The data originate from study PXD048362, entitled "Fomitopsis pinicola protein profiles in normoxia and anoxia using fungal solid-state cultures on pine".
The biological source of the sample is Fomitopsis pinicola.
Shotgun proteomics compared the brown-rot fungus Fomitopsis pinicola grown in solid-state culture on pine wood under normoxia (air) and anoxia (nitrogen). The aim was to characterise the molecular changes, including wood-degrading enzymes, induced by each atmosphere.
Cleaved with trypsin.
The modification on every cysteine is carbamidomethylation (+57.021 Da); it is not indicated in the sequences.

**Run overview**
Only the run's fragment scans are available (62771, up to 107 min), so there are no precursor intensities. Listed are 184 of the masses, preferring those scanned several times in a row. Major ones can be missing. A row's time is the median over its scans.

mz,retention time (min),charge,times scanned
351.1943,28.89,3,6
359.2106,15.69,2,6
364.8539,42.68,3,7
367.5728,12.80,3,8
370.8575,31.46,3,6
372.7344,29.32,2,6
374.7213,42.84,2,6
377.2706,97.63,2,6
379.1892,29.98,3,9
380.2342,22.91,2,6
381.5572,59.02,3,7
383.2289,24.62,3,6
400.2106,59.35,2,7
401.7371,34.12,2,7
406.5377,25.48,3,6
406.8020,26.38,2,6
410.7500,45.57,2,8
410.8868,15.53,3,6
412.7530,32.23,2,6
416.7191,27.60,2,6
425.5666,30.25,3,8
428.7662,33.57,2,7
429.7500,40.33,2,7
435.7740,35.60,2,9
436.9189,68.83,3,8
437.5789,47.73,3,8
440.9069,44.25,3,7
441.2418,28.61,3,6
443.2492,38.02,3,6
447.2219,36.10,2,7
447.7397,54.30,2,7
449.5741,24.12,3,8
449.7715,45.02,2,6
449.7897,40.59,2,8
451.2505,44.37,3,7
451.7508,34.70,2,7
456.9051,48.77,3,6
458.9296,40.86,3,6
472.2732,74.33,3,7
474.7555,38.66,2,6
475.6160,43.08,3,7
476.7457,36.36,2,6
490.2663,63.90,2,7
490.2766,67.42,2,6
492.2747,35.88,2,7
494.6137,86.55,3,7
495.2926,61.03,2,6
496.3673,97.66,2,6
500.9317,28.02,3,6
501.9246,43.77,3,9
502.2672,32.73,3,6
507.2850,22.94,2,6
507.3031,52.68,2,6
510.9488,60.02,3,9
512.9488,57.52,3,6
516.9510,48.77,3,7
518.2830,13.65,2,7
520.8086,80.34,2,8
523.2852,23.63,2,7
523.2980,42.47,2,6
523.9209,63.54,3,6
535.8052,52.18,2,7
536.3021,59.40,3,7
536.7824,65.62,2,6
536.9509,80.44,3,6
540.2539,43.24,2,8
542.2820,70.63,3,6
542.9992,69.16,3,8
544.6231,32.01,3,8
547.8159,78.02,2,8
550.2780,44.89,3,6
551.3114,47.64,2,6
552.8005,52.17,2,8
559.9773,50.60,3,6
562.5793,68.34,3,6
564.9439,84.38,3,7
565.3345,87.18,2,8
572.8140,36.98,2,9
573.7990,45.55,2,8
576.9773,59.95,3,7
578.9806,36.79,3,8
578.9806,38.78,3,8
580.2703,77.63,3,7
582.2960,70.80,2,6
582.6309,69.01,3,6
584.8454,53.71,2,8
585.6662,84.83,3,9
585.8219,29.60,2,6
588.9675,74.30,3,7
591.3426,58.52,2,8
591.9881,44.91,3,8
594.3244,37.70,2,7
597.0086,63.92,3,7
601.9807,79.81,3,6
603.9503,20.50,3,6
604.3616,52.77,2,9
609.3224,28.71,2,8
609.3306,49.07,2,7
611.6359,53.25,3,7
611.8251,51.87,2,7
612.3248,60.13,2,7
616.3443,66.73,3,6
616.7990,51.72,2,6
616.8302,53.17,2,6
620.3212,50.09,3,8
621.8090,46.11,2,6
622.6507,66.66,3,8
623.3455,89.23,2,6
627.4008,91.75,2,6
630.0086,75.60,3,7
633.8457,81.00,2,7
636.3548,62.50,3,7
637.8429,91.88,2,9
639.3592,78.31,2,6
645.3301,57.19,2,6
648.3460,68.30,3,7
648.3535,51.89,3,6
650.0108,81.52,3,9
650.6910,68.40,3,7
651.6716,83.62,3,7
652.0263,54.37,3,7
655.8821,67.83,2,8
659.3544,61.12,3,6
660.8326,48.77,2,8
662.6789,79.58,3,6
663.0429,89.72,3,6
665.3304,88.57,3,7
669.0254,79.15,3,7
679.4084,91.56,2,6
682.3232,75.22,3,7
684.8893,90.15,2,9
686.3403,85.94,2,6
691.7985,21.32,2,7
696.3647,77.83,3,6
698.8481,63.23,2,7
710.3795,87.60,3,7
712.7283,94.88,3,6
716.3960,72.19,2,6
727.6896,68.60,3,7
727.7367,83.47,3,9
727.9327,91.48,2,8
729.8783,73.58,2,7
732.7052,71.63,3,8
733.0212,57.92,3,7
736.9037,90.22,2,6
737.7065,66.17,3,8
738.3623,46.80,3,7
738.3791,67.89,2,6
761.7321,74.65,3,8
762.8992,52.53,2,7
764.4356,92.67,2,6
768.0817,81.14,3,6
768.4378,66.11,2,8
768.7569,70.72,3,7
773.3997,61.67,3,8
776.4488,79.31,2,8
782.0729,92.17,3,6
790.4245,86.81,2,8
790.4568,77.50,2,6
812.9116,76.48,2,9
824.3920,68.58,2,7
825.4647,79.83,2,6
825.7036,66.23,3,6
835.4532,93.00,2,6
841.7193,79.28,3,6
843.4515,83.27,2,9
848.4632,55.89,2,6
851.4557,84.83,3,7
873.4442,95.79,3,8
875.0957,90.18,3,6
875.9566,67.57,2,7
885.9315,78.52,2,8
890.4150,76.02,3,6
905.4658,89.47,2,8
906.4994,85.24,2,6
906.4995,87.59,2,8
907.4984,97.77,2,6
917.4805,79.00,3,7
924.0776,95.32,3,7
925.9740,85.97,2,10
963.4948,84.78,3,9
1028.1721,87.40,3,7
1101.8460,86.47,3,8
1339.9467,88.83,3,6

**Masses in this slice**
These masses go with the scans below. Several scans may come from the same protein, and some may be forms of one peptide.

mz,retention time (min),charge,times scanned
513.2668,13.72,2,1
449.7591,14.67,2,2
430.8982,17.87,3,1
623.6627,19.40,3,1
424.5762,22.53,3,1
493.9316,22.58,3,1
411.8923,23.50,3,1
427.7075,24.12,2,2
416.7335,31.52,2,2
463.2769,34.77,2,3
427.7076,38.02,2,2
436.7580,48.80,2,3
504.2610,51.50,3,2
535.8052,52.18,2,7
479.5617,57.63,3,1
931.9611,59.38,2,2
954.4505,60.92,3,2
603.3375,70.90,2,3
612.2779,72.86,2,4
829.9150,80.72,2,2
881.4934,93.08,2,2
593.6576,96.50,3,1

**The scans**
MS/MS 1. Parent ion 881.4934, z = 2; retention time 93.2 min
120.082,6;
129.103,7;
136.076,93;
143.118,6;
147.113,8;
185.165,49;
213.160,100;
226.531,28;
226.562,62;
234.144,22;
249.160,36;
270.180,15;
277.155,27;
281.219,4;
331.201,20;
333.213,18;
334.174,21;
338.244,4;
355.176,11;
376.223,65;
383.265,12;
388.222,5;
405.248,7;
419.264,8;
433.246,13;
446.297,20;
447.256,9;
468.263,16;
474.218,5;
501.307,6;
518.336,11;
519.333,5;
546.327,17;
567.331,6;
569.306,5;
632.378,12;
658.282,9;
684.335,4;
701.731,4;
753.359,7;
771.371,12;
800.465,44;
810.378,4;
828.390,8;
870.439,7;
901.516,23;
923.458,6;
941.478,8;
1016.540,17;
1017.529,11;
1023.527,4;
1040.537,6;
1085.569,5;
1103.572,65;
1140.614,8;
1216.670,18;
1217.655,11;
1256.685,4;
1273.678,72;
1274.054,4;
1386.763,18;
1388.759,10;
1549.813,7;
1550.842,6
Proposed sequence: VLYLGISDTPAWIVSK (confidence 99%)
Source protein: NADP-dependent oxidoreductase domain-containing protein (FOMPIDRAFT_1023018, S8EAD7, Fomitopsis schrenkii)
Peak assignments:
| m/z | ion |
|---|---|
| 213.160 | b2 |
| 136.076 | Imm-Y |
| 1273.678 | y12 |
| 376.223 | b3 |
| 1103.572 | y10 |
| 185.165 | a2 |
| 800.465 | y7 |
| 249.160 | int(LY-CO) |
| 277.155 | int(LY) |
| 901.516 | y8 |
| 234.144 | y2 |
| 334.174 | int(YLG) |
| 446.297 | y4 |
| 1386.763 | y13 |
| 333.213 | y3 |
| 546.327 | b5 |
| 1016.540 | y9 |
| 468.263 | int(PAWI) |
| 632.378 | y5 |
| 518.336 | a5 |
| 355.176 | int(PAW) |
| 447.256 | int(LYLG) |
| 147.113 | y1 |
| 1549.813 | y14 |
| 129.103 | y1-H2O |
| 567.331 | int(PAWIV) |
| 1085.569 | y10-H2O |

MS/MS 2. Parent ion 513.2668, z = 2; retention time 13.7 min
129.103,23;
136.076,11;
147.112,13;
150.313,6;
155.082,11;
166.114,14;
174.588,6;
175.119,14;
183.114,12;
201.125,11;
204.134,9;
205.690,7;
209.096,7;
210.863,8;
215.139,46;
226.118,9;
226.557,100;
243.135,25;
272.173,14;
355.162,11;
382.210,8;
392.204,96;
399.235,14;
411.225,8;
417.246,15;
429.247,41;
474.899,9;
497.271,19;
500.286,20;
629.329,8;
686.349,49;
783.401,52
Proposed sequence: IEPGEAPQGK (confidence 99%)
Source protein: dihydrolipoyllysine-residue succinyltransferase (FOMPIDRAFT_1160576, S8FV18, Fomitopsis schrenkii)
Peak assignments:
| m/z | ion |
|---|---|
| 392.204 | y8(2+) |
| 783.401 | y8 |
| 686.349 | y7 |
| 215.139 | a2 |
| 429.247 | y4 |
| 243.135 | b2 |
| 129.103 | y1-H2O |
| 500.286 | y5 |
| 147.112 | y1 |
| 355.162 | int(PGEA) |
| 155.082 | int(PG) |
| 204.134 | y2 |
| 226.118 | int(PQ) |
| 629.329 | y6 |

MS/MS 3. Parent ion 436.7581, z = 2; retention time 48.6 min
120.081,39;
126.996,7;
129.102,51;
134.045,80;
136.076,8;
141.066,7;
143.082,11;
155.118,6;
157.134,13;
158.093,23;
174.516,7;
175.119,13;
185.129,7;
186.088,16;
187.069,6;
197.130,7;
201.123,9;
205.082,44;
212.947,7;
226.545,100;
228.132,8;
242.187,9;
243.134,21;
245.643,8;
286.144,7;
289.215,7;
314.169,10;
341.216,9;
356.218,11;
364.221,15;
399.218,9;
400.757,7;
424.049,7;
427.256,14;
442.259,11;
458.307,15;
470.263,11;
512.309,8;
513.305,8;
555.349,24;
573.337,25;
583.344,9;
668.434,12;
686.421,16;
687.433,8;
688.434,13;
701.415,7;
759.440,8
Proposed sequence: IKLELAAD (confidence 95%)
Source protein: Succinate dehydrogenase [ubiquinone] iron-sulfur subunit, mitochondrial (FOMPIDRAFT_1133380, S8DUS9, Fomitopsis schrenkii)
Peak assignments:
| m/z | ion |
|---|---|
| 134.045 | y1 |
| 205.082 | y2 |
| 427.256 | int(LELA) |
| 668.434 | b6 |
| 356.218 | int(LEL) |
| 314.169 | int(ELA) |
| 242.187 | b2 |
| 187.069 | y2-H2O |

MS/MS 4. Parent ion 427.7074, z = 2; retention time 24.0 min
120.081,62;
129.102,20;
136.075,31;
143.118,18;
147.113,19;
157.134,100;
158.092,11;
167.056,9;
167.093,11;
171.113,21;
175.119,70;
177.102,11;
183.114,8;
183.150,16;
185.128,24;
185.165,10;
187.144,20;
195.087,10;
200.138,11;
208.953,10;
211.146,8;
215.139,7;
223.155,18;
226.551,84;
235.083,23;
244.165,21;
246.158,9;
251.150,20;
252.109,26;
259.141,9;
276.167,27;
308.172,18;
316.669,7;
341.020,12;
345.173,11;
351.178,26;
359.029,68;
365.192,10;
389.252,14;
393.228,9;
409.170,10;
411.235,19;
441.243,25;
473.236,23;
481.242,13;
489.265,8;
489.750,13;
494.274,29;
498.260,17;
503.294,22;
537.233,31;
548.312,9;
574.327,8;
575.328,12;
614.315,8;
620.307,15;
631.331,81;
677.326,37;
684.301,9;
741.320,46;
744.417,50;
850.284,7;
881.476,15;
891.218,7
Proposed sequence: IGFGAM(ox)DK (confidence 99%)
Source protein: NADP-dependent oxidoreductase domain-containing protein (FOMPIDRAFT_1023018, S8EAD7, Fomitopsis schrenkii)
Peak assignments:
| m/z | ion |
|---|---|
| 120.081 | Imm-F |
| 741.320 | y7 |
| 677.326 | y7-CH4SO |
| 537.233 | y5 |
| 473.236 | y5-CH4SO |
| 171.113 | b2 |
| 129.102 | y1-H2O |
| 147.113 | y1 |
| 143.118 | a2 |
| 620.307 | y6-CH4SO |
| 409.170 | y3 |
| 684.301 | y6 |
Likely interfering peptide: LGHPLGEANITR [z=3] - y1 175.119, y2 276.167, b3 308.172, y3 389.252, y4 503.294, y5 574.327, b6 575.328

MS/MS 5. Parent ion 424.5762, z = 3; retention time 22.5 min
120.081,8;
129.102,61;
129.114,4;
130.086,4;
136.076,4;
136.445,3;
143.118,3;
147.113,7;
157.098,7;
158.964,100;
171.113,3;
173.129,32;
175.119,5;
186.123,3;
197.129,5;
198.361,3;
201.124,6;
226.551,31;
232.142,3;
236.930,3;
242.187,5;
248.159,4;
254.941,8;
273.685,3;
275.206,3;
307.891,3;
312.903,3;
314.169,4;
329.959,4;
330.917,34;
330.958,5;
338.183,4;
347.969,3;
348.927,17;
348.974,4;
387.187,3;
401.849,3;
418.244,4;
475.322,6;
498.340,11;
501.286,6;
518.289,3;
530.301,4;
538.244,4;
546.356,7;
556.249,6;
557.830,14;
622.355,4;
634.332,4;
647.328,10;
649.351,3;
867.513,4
Proposed sequence: SLHMSVAASLKK (confidence 99%)
Source protein: NADP-dependent oxidoreductase domain-containing protein (FOMPIDRAFT_1023018, S8EAD7, Fomitopsis schrenkii)
Peak assignments:
| m/z | ion |
|---|---|
| 129.102 | y1-H2O |
| 173.129 | a2 |
| 147.113 | y1 |
| 546.356 | y5 |
| 475.322 | y4 |
| 556.249 | b5 |
| 201.124 | b2 |
| 538.244 | b5-H2O |
| 338.183 | b3 |
| 130.086 | y1-NH3 |
| 275.206 | y2 |
| 273.685 | y5(2+) |

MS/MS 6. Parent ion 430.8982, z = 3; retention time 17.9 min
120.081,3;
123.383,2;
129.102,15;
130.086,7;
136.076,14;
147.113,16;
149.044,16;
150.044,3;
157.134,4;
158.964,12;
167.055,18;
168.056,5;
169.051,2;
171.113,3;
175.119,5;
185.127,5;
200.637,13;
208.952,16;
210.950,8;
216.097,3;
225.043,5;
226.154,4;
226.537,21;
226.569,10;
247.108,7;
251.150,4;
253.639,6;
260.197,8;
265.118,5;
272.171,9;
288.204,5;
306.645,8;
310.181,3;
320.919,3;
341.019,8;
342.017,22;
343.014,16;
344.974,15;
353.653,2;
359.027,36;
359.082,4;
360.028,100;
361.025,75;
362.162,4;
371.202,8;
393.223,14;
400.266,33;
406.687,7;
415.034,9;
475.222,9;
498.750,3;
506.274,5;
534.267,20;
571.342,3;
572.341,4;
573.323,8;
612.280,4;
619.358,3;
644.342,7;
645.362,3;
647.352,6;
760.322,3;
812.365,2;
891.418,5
Proposed sequence: VRDYIEDPRK (confidence 98%)
Source protein: dihydrolipoyllysine-residue succinyltransferase (FOMPIDRAFT_1160576, S8FV18, Fomitopsis schrenkii)
Peak assignments:
| m/z | ion |
|---|---|
| 400.266 | y3 |
| 534.267 | b4 |
| 147.113 | y1 |
| 129.102 | y1-H2O |
| 136.076 | Imm-Y |
| 200.637 | y3(2+) |
| 371.202 | b3 |
| 644.342 | y5 |
| 130.086 | y1-NH3 |
| 647.352 | b5 |
| 506.274 | a4 |
| 891.418 | b7 |
| 120.081 | b2-NH3(2+) |
| 619.358 | a5 |

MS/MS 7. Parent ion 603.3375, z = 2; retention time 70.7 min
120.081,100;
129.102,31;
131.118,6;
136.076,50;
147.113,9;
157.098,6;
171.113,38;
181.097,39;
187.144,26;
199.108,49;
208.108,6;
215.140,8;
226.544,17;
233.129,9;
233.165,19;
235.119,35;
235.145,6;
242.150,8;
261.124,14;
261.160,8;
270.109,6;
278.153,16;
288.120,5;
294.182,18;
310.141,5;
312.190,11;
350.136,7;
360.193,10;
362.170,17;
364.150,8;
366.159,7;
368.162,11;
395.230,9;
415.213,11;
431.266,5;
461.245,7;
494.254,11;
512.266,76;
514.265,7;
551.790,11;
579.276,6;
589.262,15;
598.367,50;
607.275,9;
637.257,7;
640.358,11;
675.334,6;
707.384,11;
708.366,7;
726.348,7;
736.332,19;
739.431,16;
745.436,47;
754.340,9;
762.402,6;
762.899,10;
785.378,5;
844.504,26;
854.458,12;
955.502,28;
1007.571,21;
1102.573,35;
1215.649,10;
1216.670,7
Proposed sequence: TPYVFPVIGGR (confidence 70%)
Peak assignments:
| m/z | ion |
|---|---|
| 120.081 | Imm-F |
| 136.076 | Imm-Y |
| 598.367 | y6 |
| 199.108 | b2 |
| 745.436 | y7 |
| 181.097 | b2-H2O |
| 171.113 | a2 |
| 844.504 | y8 |
| 1007.571 | y9 |
| 362.170 | b3 |
| 360.193 | int(PYV) |

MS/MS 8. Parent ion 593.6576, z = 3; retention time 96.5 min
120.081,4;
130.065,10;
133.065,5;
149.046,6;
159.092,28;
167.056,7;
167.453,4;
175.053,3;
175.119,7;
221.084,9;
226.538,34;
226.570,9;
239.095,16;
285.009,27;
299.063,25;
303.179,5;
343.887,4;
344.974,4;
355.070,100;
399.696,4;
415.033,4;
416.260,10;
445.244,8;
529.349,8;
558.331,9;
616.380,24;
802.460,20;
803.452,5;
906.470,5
Proposed sequence: TPFVIYQGAWSILQR (confidence 99%)
Source protein: NADP-dependent oxidoreductase domain-containing protein (FOMPIDRAFT_1023018, S8EAD7, Fomitopsis schrenkii)
Peak assignments:
| m/z | ion |
|---|---|
| 159.092 | Imm-W |
| 616.380 | y5 |
| 802.460 | y6 |
| 416.260 | y3 |
| 558.331 | b5 |
| 529.349 | y4 |
| 445.244 | b4 |
| 175.119 | y1 |
| 906.470 | b8 |
| 303.179 | y2 |
| 120.081 | Imm-F |

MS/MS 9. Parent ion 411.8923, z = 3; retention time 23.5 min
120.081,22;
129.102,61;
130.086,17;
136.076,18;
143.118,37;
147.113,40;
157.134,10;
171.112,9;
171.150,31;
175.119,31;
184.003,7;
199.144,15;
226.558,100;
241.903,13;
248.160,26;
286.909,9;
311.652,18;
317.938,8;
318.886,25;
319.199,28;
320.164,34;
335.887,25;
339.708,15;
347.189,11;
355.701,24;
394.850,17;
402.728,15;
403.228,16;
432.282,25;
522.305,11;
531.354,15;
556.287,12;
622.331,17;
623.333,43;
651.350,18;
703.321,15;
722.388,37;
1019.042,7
Proposed sequence: GVRDQM(ox)VIATK (confidence 99%)
Source protein: NADP-dependent oxidoreductase domain-containing protein (FOMPIDRAFT_1023018, S8EAD7, Fomitopsis schrenkii)
Peak assignments:
| m/z | ion |
|---|---|
| 129.102 | a2 |
| 147.113 | y1 |
| 319.199 | y3 |
| 248.160 | y2 |
| 432.282 | y4 |
| 130.086 | y1-NH3 |
| 703.321 | b6 |
| 531.354 | y5 |
| 556.287 | b5 |

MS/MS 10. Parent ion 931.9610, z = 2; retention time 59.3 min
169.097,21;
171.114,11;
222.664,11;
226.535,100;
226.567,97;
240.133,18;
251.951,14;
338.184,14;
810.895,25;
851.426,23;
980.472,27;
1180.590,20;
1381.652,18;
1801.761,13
Proposed sequence: EIPAANSSIEGDEIVYR (confidence 90%)
Source protein: dihydrolipoyllysine-residue succinyltransferase (FOMPIDRAFT_1160576, S8FV18, Fomitopsis schrenkii)
Peak assignments:
| m/z | ion |
|---|---|
| 980.472 | y8 |
| 810.895 | y15(2+) |
| 851.426 | y7 |
| 1180.590 | y10 |
| 240.133 | int(PAA) |
| 1381.652 | y12 |
| 338.184 | y2 |

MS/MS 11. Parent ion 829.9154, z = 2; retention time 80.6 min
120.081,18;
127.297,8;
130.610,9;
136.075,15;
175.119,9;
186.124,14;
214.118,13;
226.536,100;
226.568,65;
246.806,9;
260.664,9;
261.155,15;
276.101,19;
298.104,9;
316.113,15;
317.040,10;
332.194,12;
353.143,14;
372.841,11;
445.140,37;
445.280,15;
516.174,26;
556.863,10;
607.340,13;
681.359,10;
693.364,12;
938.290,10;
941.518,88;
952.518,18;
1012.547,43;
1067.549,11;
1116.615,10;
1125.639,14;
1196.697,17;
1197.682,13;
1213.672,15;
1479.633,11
Proposed sequence: EEGM(ox)ALAPWNVLAGGK (confidence 99%)
Source protein: NADP-dependent oxidoreductase domain-containing protein (FOMPIDRAFT_1023018, S8EAD7, Fomitopsis schrenkii)
Peak assignments:
| m/z | ion |
|---|---|
| 941.518 | y9 |
| 1012.547 | y10 |
| 445.140 | b4-H2O |
| 516.174 | b5-H2O |
| 276.101 | int(GM(ox)A) |
| 1196.697 | y12 |
| 316.113 | b3 |
| 445.280 | y5 |
| 261.155 | y3 |
| 186.124 | y2-H2O |
| 1125.639 | y11 |
| 332.194 | y4 |
| 298.104 | b3-H2O |

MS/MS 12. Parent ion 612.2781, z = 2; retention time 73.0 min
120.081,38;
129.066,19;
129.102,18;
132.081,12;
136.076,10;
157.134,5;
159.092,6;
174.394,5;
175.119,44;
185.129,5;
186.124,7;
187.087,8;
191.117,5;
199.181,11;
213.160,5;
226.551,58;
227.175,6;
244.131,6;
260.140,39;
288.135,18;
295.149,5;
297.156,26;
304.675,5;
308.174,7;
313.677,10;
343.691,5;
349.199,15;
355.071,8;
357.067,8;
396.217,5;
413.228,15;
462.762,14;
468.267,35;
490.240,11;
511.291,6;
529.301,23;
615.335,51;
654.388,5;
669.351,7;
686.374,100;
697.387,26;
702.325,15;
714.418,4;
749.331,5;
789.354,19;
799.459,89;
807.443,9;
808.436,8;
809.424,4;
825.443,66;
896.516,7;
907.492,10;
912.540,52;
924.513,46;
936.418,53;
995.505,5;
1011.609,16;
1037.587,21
Proposed sequence: TWFSPDWER (confidence 99%)
Source protein: NADP-dependent oxidoreductase domain-containing protein (FOMPIDRAFT_1023018, S8EAD7, Fomitopsis schrenkii)
Peak assignments:
| m/z | ion |
|---|---|
| 936.418 | y7 |
| 175.119 | y1 |
| 260.140 | a2 |
| 120.081 | Imm-F |
| 789.354 | y6 |
| 288.135 | b2 |
| 702.325 | y5 |
| 490.240 | y3 |
| 159.092 | Imm-W |

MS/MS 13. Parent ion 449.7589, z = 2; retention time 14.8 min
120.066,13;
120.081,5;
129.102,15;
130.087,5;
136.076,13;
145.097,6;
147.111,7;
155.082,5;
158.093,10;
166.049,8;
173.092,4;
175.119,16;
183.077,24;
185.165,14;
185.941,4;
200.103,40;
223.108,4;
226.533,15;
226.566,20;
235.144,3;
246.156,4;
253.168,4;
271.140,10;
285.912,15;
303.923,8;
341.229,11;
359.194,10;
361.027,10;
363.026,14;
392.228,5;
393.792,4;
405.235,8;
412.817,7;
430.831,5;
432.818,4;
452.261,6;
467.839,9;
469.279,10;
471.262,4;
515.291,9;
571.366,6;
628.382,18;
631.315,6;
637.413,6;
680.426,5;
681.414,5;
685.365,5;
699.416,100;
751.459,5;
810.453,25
Proposed sequence: AQAIRPAAT (confidence 99%)
Source protein: NADP-dependent oxidoreductase domain-containing protein (FOMPIDRAFT_1023018, S8EAD7, Fomitopsis schrenkii)
Peak assignments:
| m/z | ion |
|---|---|
| 699.416 | y7 |
| 200.103 | b2 |
| 810.453 | y8-NH3 |
| 183.077 | b2-NH3 |
| 628.382 | y6 |
| 120.066 | y1 |
| 341.229 | int(AIR) |
| 271.140 | b3 |
| 359.194 | y4 |
| 515.291 | y5 |
| 405.235 | y8-H2O(2+) |
| 681.414 | y7-H2O |
| 173.092 | y2-H2O |

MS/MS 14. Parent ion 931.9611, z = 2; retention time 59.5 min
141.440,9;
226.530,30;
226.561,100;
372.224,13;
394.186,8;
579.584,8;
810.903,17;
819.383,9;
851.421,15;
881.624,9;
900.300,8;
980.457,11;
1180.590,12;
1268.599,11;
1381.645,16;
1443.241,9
Same precursor as scan 10 and at about the same time. Shared peaks include that scan's y7, y8, y10, y12 and y15(2+).
Proposed sequence: EIPAANSSIEGDEIVYR (confidence 90%)
Source protein: dihydrolipoyllysine-residue succinyltransferase (FOMPIDRAFT_1160576, S8FV18, Fomitopsis schrenkii)
Peak assignments:
| m/z | ion |
|---|---|
| 810.903 | y15(2+) |
| 1381.645 | y12 |
| 851.421 | y7 |
| 1180.590 | y10 |
| 980.457 | y8 |

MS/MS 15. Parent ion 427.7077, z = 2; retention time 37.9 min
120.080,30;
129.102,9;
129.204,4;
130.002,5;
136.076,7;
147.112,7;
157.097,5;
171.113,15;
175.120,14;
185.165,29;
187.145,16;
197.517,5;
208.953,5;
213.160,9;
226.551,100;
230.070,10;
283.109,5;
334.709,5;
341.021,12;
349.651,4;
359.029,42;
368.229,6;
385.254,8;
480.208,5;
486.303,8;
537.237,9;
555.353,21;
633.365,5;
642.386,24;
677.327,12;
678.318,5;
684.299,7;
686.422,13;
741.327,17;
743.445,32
The same precursor as scan 4, but 14 min later. The peaks in common include scan 4's b2, y1, y5, y6 and y7.
Proposed sequence: IGFGAM(ox)DK (confidence 99%)
Source protein: NADP-dependent oxidoreductase domain-containing protein (FOMPIDRAFT_1023018, S8EAD7, Fomitopsis schrenkii)
Peak assignments:
| m/z | ion |
|---|---|
| 120.080 | Imm-F |
| 741.327 | y7 |
| 171.113 | b2 |
| 677.327 | y7-CH4SO |
| 129.102 | y1-H2O |
| 537.237 | y5 |
| 147.112 | y1 |
| 684.299 | y6 |
| 480.208 | y4 |

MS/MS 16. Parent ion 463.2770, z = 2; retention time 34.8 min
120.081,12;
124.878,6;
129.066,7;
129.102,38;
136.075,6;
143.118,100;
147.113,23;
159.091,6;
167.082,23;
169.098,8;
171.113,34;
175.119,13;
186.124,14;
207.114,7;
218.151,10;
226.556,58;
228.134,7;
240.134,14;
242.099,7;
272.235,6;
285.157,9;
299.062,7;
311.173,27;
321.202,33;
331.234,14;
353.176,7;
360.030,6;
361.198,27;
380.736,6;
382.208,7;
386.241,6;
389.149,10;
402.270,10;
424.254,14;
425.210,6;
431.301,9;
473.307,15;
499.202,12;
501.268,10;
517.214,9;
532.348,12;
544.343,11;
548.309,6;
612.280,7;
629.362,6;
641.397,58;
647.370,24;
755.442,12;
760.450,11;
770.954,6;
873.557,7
Proposed sequence: GLNPAAAIAK (confidence 99%)
Source protein: Succinate dehydrogenase [ubiquinone] iron-sulfur subunit, mitochondrial (FOMPIDRAFT_1133380, S8DUS9, Fomitopsis schrenkii)
Peak assignments:
| m/z | ion |
|---|---|
| 143.118 | a2 |
| 641.397 | y7 |
| 129.102 | y1-H2O |
| 171.113 | b2 |
| 321.202 | y7(2+) |
| 311.173 | int(PAAA) |
| 147.113 | y1 |
| 473.307 | y5 |
| 331.234 | y3 |
| 424.254 | int(PAAAI) |
| 240.134 | int(PAA) |
| 755.442 | y8 |
| 544.343 | y6 |
| 218.151 | y2 |
| 402.270 | y4 |
| 285.157 | b3 |
| 169.098 | int(PA) |
| 228.134 | int(LN) |
| 382.208 | b4 |

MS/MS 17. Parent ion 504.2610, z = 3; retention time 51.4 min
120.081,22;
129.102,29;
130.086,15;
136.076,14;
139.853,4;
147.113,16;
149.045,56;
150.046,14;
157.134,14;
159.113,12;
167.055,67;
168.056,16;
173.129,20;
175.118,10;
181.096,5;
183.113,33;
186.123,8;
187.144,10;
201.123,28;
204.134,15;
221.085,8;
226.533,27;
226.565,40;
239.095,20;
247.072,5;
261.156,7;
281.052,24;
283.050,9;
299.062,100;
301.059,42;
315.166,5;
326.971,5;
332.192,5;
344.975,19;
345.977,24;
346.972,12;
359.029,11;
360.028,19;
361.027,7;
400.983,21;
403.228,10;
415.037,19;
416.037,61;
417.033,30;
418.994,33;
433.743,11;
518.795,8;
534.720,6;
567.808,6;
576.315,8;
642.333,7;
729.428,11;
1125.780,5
Proposed sequence: EVMDGLHNLVAQGK (confidence 90%)
Source protein: NADP-dependent oxidoreductase domain-containing protein (FOMPIDRAFT_1023018, S8EAD7, Fomitopsis schrenkii)
Peak assignments:
| m/z | ion |
|---|---|
| 129.102 | y1-H2O |
| 201.123 | a2 |
| 147.113 | y1 |
| 204.134 | y2 |
| 130.086 | y1-NH3 |
| 433.743 | y8(2+) |
| 729.428 | y7 |
| 403.228 | y4 |
| 518.795 | y10(2+) |
| 576.315 | y11(2+) |
| 186.123 | y2-H2O |
| 567.808 | y11-NH3(2+) |
| 315.166 | y3-NH3 |
| 332.192 | y3 |

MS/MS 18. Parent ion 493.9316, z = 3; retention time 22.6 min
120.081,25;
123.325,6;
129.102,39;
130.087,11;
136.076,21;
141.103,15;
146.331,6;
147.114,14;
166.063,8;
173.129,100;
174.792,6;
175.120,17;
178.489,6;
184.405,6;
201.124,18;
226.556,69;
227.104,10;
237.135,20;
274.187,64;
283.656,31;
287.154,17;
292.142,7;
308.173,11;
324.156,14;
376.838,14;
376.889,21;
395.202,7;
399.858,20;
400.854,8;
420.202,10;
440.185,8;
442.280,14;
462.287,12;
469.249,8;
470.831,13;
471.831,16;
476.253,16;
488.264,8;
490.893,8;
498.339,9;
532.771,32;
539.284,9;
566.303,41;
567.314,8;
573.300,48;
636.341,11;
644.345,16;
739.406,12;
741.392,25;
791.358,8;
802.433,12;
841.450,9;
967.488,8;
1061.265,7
Proposed sequence: SLSKPPEPAPSDVR (confidence 99%)
Source protein: dihydrolipoyllysine-residue succinyltransferase (FOMPIDRAFT_1160576, S8FV18, Fomitopsis schrenkii)
Peak assignments:
| m/z | ion |
|---|---|
| 173.129 | a2 |
| 274.187 | y2 |
| 573.300 | y5 |
| 532.771 | y10(2+) |
| 741.392 | y7 |
| 201.124 | b2 |
| 175.120 | y1 |
| 287.154 | y5(2+) |
| 644.345 | y6 |
| 476.253 | y4 |
| 324.156 | int(PPE) |
| 739.406 | b7 |
| 967.488 | y9 |
| 488.264 | precursor-NH3(3+) |

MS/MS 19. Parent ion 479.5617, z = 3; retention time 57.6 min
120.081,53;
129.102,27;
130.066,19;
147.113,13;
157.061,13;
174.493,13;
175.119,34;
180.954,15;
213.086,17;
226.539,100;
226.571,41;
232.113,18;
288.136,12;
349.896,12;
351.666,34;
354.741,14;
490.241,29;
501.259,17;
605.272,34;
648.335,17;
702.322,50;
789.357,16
Against scan 12, the neutral mass is about 213.12 Da heavier. Recurring here: that scan's y1, y3, y5 and y6. Shifted by that mass: that scan's b2 to 501.259 (b4 here).
Proposed sequence: GRTWFSPDWER (confidence 99%)
Source protein: NADP-dependent oxidoreductase domain-containing protein (FOMPIDRAFT_1023018, S8EAD7, Fomitopsis schrenkii)
Peak assignments:
| m/z | ion |
|---|---|
| 120.081 | Imm-F |
| 702.322 | y5 |
| 605.272 | y4 |
| 175.119 | y1 |
| 351.666 | y5(2+) |
| 490.241 | y3 |
| 213.086 | int(PD) |
| 648.335 | b5 |
| 501.259 | b4 |
| 789.357 | y6 |
| 288.136 | int(TW) |

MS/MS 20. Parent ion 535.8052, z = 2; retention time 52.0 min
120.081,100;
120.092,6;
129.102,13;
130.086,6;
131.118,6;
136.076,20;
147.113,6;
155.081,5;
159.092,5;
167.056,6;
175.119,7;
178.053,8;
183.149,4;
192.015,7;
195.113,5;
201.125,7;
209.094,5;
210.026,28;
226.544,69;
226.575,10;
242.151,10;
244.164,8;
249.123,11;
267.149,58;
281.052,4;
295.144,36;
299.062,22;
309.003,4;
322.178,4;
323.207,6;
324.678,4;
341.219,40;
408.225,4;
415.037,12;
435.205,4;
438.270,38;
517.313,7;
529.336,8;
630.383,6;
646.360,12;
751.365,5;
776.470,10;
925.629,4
Proposed sequence: FFIQPPPPK (confidence 99%)
Source protein: NADP-dependent oxidoreductase domain-containing protein (FOMPIDRAFT_1023018, S8EAD7, Fomitopsis schrenkii)
Peak assignments:
| m/z | ion |
|---|---|
| 120.081 | Imm-F |
| 267.149 | a2 |
| 341.219 | y3 |
| 438.270 | y4 |
| 295.144 | b2 |
| 129.102 | y1-H2O |
| 646.360 | y6-NH3 |
| 776.470 | y7 |
| 242.151 | int(IQ) |
| 244.164 | y2 |
| 130.086 | y1-NH3 |
| 147.113 | y1 |
| 323.207 | y3-H2O |
| 195.113 | int(PP) |
| 408.225 | b3 |

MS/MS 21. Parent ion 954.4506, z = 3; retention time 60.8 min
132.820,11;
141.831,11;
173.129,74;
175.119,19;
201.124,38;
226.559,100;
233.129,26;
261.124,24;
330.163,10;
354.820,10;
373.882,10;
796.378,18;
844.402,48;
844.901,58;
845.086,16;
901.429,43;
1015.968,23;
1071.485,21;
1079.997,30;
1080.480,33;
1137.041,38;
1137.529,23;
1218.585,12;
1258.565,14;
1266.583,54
Proposed sequence: SIEPYLQNDNPPADREFLQSQEDR (confidence 90%)
Source protein: Succinate dehydrogenase [ubiquinone] iron-sulfur subunit, mitochondrial (FOMPIDRAFT_1133380, S8DUS9, Fomitopsis schrenkii)
Peak assignments:
| m/z | ion |
|---|---|
| 173.129 | a2 |
| 844.901 | y14(2+) M+1 |
| 1266.583 | y21(2+) |
| 844.402 | y14(2+) |
| 901.429 | y15(2+) |
| 201.124 | b2 |
| 1079.997 | y18(2+) |
| 233.129 | int(PY-CO) |
| 261.124 | int(PY) |
| 1015.968 | y17(2+) |
| 1071.485 | y18-NH3(2+) |
| 175.119 | y1 |
| 330.163 | b3 |

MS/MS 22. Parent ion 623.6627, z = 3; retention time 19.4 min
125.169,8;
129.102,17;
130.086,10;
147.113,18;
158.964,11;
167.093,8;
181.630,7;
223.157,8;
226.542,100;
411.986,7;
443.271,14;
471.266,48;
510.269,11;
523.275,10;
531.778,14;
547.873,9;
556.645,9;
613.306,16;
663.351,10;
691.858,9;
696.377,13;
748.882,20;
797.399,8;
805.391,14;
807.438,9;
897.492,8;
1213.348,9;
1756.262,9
Proposed sequence: RGSGIPQQTHYVGNNIK (confidence 90%)
Source protein: NADP-dependent oxidoreductase domain-containing protein (FOMPIDRAFT_1023018, S8EAD7, Fomitopsis schrenkii)
Peak assignments:
| m/z | ion |
|---|---|
| 471.266 | b5 |
| 147.113 | y1 |
| 129.102 | y1-H2O |
| 613.306 | b11(2+) |
| 443.271 | a5 |
| 805.391 | b15(2+) |
| 531.778 | b10(2+) |
| 696.377 | b7 |
| 130.086 | y1-NH3 |
| 523.275 | y9(2+) |
| 807.438 | y7 |

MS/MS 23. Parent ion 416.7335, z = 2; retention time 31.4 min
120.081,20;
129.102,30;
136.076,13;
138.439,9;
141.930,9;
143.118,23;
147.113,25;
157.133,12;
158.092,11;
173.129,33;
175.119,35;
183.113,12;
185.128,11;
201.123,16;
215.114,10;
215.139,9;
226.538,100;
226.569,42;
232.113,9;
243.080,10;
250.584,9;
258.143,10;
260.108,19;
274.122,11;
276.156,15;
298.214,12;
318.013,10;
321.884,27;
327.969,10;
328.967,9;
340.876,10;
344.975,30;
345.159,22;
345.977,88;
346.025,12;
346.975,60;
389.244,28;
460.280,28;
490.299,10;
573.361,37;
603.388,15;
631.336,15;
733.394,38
Proposed sequence: VCLALEK (confidence 99%)
Source protein: NADP-dependent oxidoreductase domain-containing protein (FOMPIDRAFT_1023018, S8EAD7, Fomitopsis schrenkii)
Peak assignments:
| m/z | ion |
|---|---|
| 733.394 | y6 |
| 573.361 | y5 |
| 129.102 | y1-H2O |
| 389.244 | y3 |
| 460.280 | y4 |
| 147.113 | y1 |
| 345.159 | int(CLA) |
| 260.108 | b2 |
| 276.156 | y2 |
| 298.214 | int(LAL) |
| 258.143 | y2-H2O |
| 232.113 | a2 |

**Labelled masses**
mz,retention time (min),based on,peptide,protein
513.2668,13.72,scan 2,IEPGEAPQGK,dihydrolipoyllysine-residue succinyltransferase (S8FV18)
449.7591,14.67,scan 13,AQAIRPAAT,NADP-dependent oxidoreductase domain-containing protein (S8EAD7)
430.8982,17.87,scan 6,VRDYIEDPRK,dihydrolipoyllysine-residue succinyltransferase (S8FV18)
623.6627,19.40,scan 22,RGSGIPQQTHYVGNNIK,NADP-dependent oxidoreductase domain-containing protein (S8EAD7)
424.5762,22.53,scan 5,SLHMSVAASLKK,NADP-dependent oxidoreductase domain-containing protein (S8EAD7)
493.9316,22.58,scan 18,SLSKPPEPAPSDVR,dihydrolipoyllysine-residue succinyltransferase (S8FV18)
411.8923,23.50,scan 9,GVRDQM(ox)VIATK,NADP-dependent oxidoreductase domain-containing protein (S8EAD7)
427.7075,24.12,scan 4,IGFGAM(ox)DK,NADP-dependent oxidoreductase domain-containing protein (S8EAD7)
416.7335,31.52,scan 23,VCLALEK,NADP-dependent oxidoreductase domain-containing protein (S8EAD7)
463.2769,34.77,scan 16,GLNPAAAIAK,"Succinate dehydrogenase [ubiquinone] iron-sulfur subunit, mitochondrial (S8DUS9)"
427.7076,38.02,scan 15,IGFGAM(ox)DK,NADP-dependent oxidoreductase domain-containing protein (S8EAD7)
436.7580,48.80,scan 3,IKLELAAD,"Succinate dehydrogenase [ubiquinone] iron-sulfur subunit, mitochondrial (S8DUS9)"
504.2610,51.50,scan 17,EVMDGLHNLVAQGK,NADP-dependent oxidoreductase domain-containing protein (S8EAD7)
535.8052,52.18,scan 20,FFIQPPPPK,NADP-dependent oxidoreductase domain-containing protein (S8EAD7)
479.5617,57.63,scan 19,GRTWFSPDWER,NADP-dependent oxidoreductase domain-containing protein (S8EAD7)
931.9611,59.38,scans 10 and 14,EIPAANSSIEGDEIVYR,dihydrolipoyllysine-residue succinyltransferase (S8FV18)
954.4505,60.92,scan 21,SIEPYLQNDNPPADREFLQSQEDR,"Succinate dehydrogenase [ubiquinone] iron-sulfur subunit, mitochondrial (S8DUS9)"
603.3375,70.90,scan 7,TPYVFPVIGGR (uncertain),-
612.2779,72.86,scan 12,TWFSPDWER,NADP-dependent oxidoreductase domain-containing protein (S8EAD7)
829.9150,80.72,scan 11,EEGM(ox)ALAPWNVLAGGK,NADP-dependent oxidoreductase domain-containing protein (S8EAD7)
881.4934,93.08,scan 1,VLYLGISDTPAWIVSK,NADP-dependent oxidoreductase domain-containing protein (S8EAD7)
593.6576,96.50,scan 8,TPFVIYQGAWSILQR,NADP-dependent oxidoreductase domain-containing protein (S8EAD7)

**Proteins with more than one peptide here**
- Scans 1, 4, 5, 8, 9, 11, 12, 13, 15, 17, 19, 20, 22 and 23: 13 peptides of NADP-dependent oxidoreductase domain-containing protein (FOMPIDRAFT_1023018, S8EAD7, Fomitopsis schrenkii). These scans cover residues 4-12, 46-53, 94-104, 111-139, 161-190, 201-215, 227-242, 259-269, 276-282 and 375-383 of its 383 residues.
- Scans 2, 6, 10, 14 and 18: 4 peptides of dihydrolipoyllysine-residue succinyltransferase (FOMPIDRAFT_1160576, S8FV18, Fomitopsis schrenkii). These scans cover residues 120-129, 156-169, 285-301 and 428-437 of its 441 residues.
- Scans 3, 16 and 21: 3 peptides of Succinate dehydrogenase [ubiquinone] iron-sulfur subunit, mitochondrial (FOMPIDRAFT_1133380, S8DUS9, Fomitopsis schrenkii). These scans cover residues 154-177 and 256-273 of its 273 residues.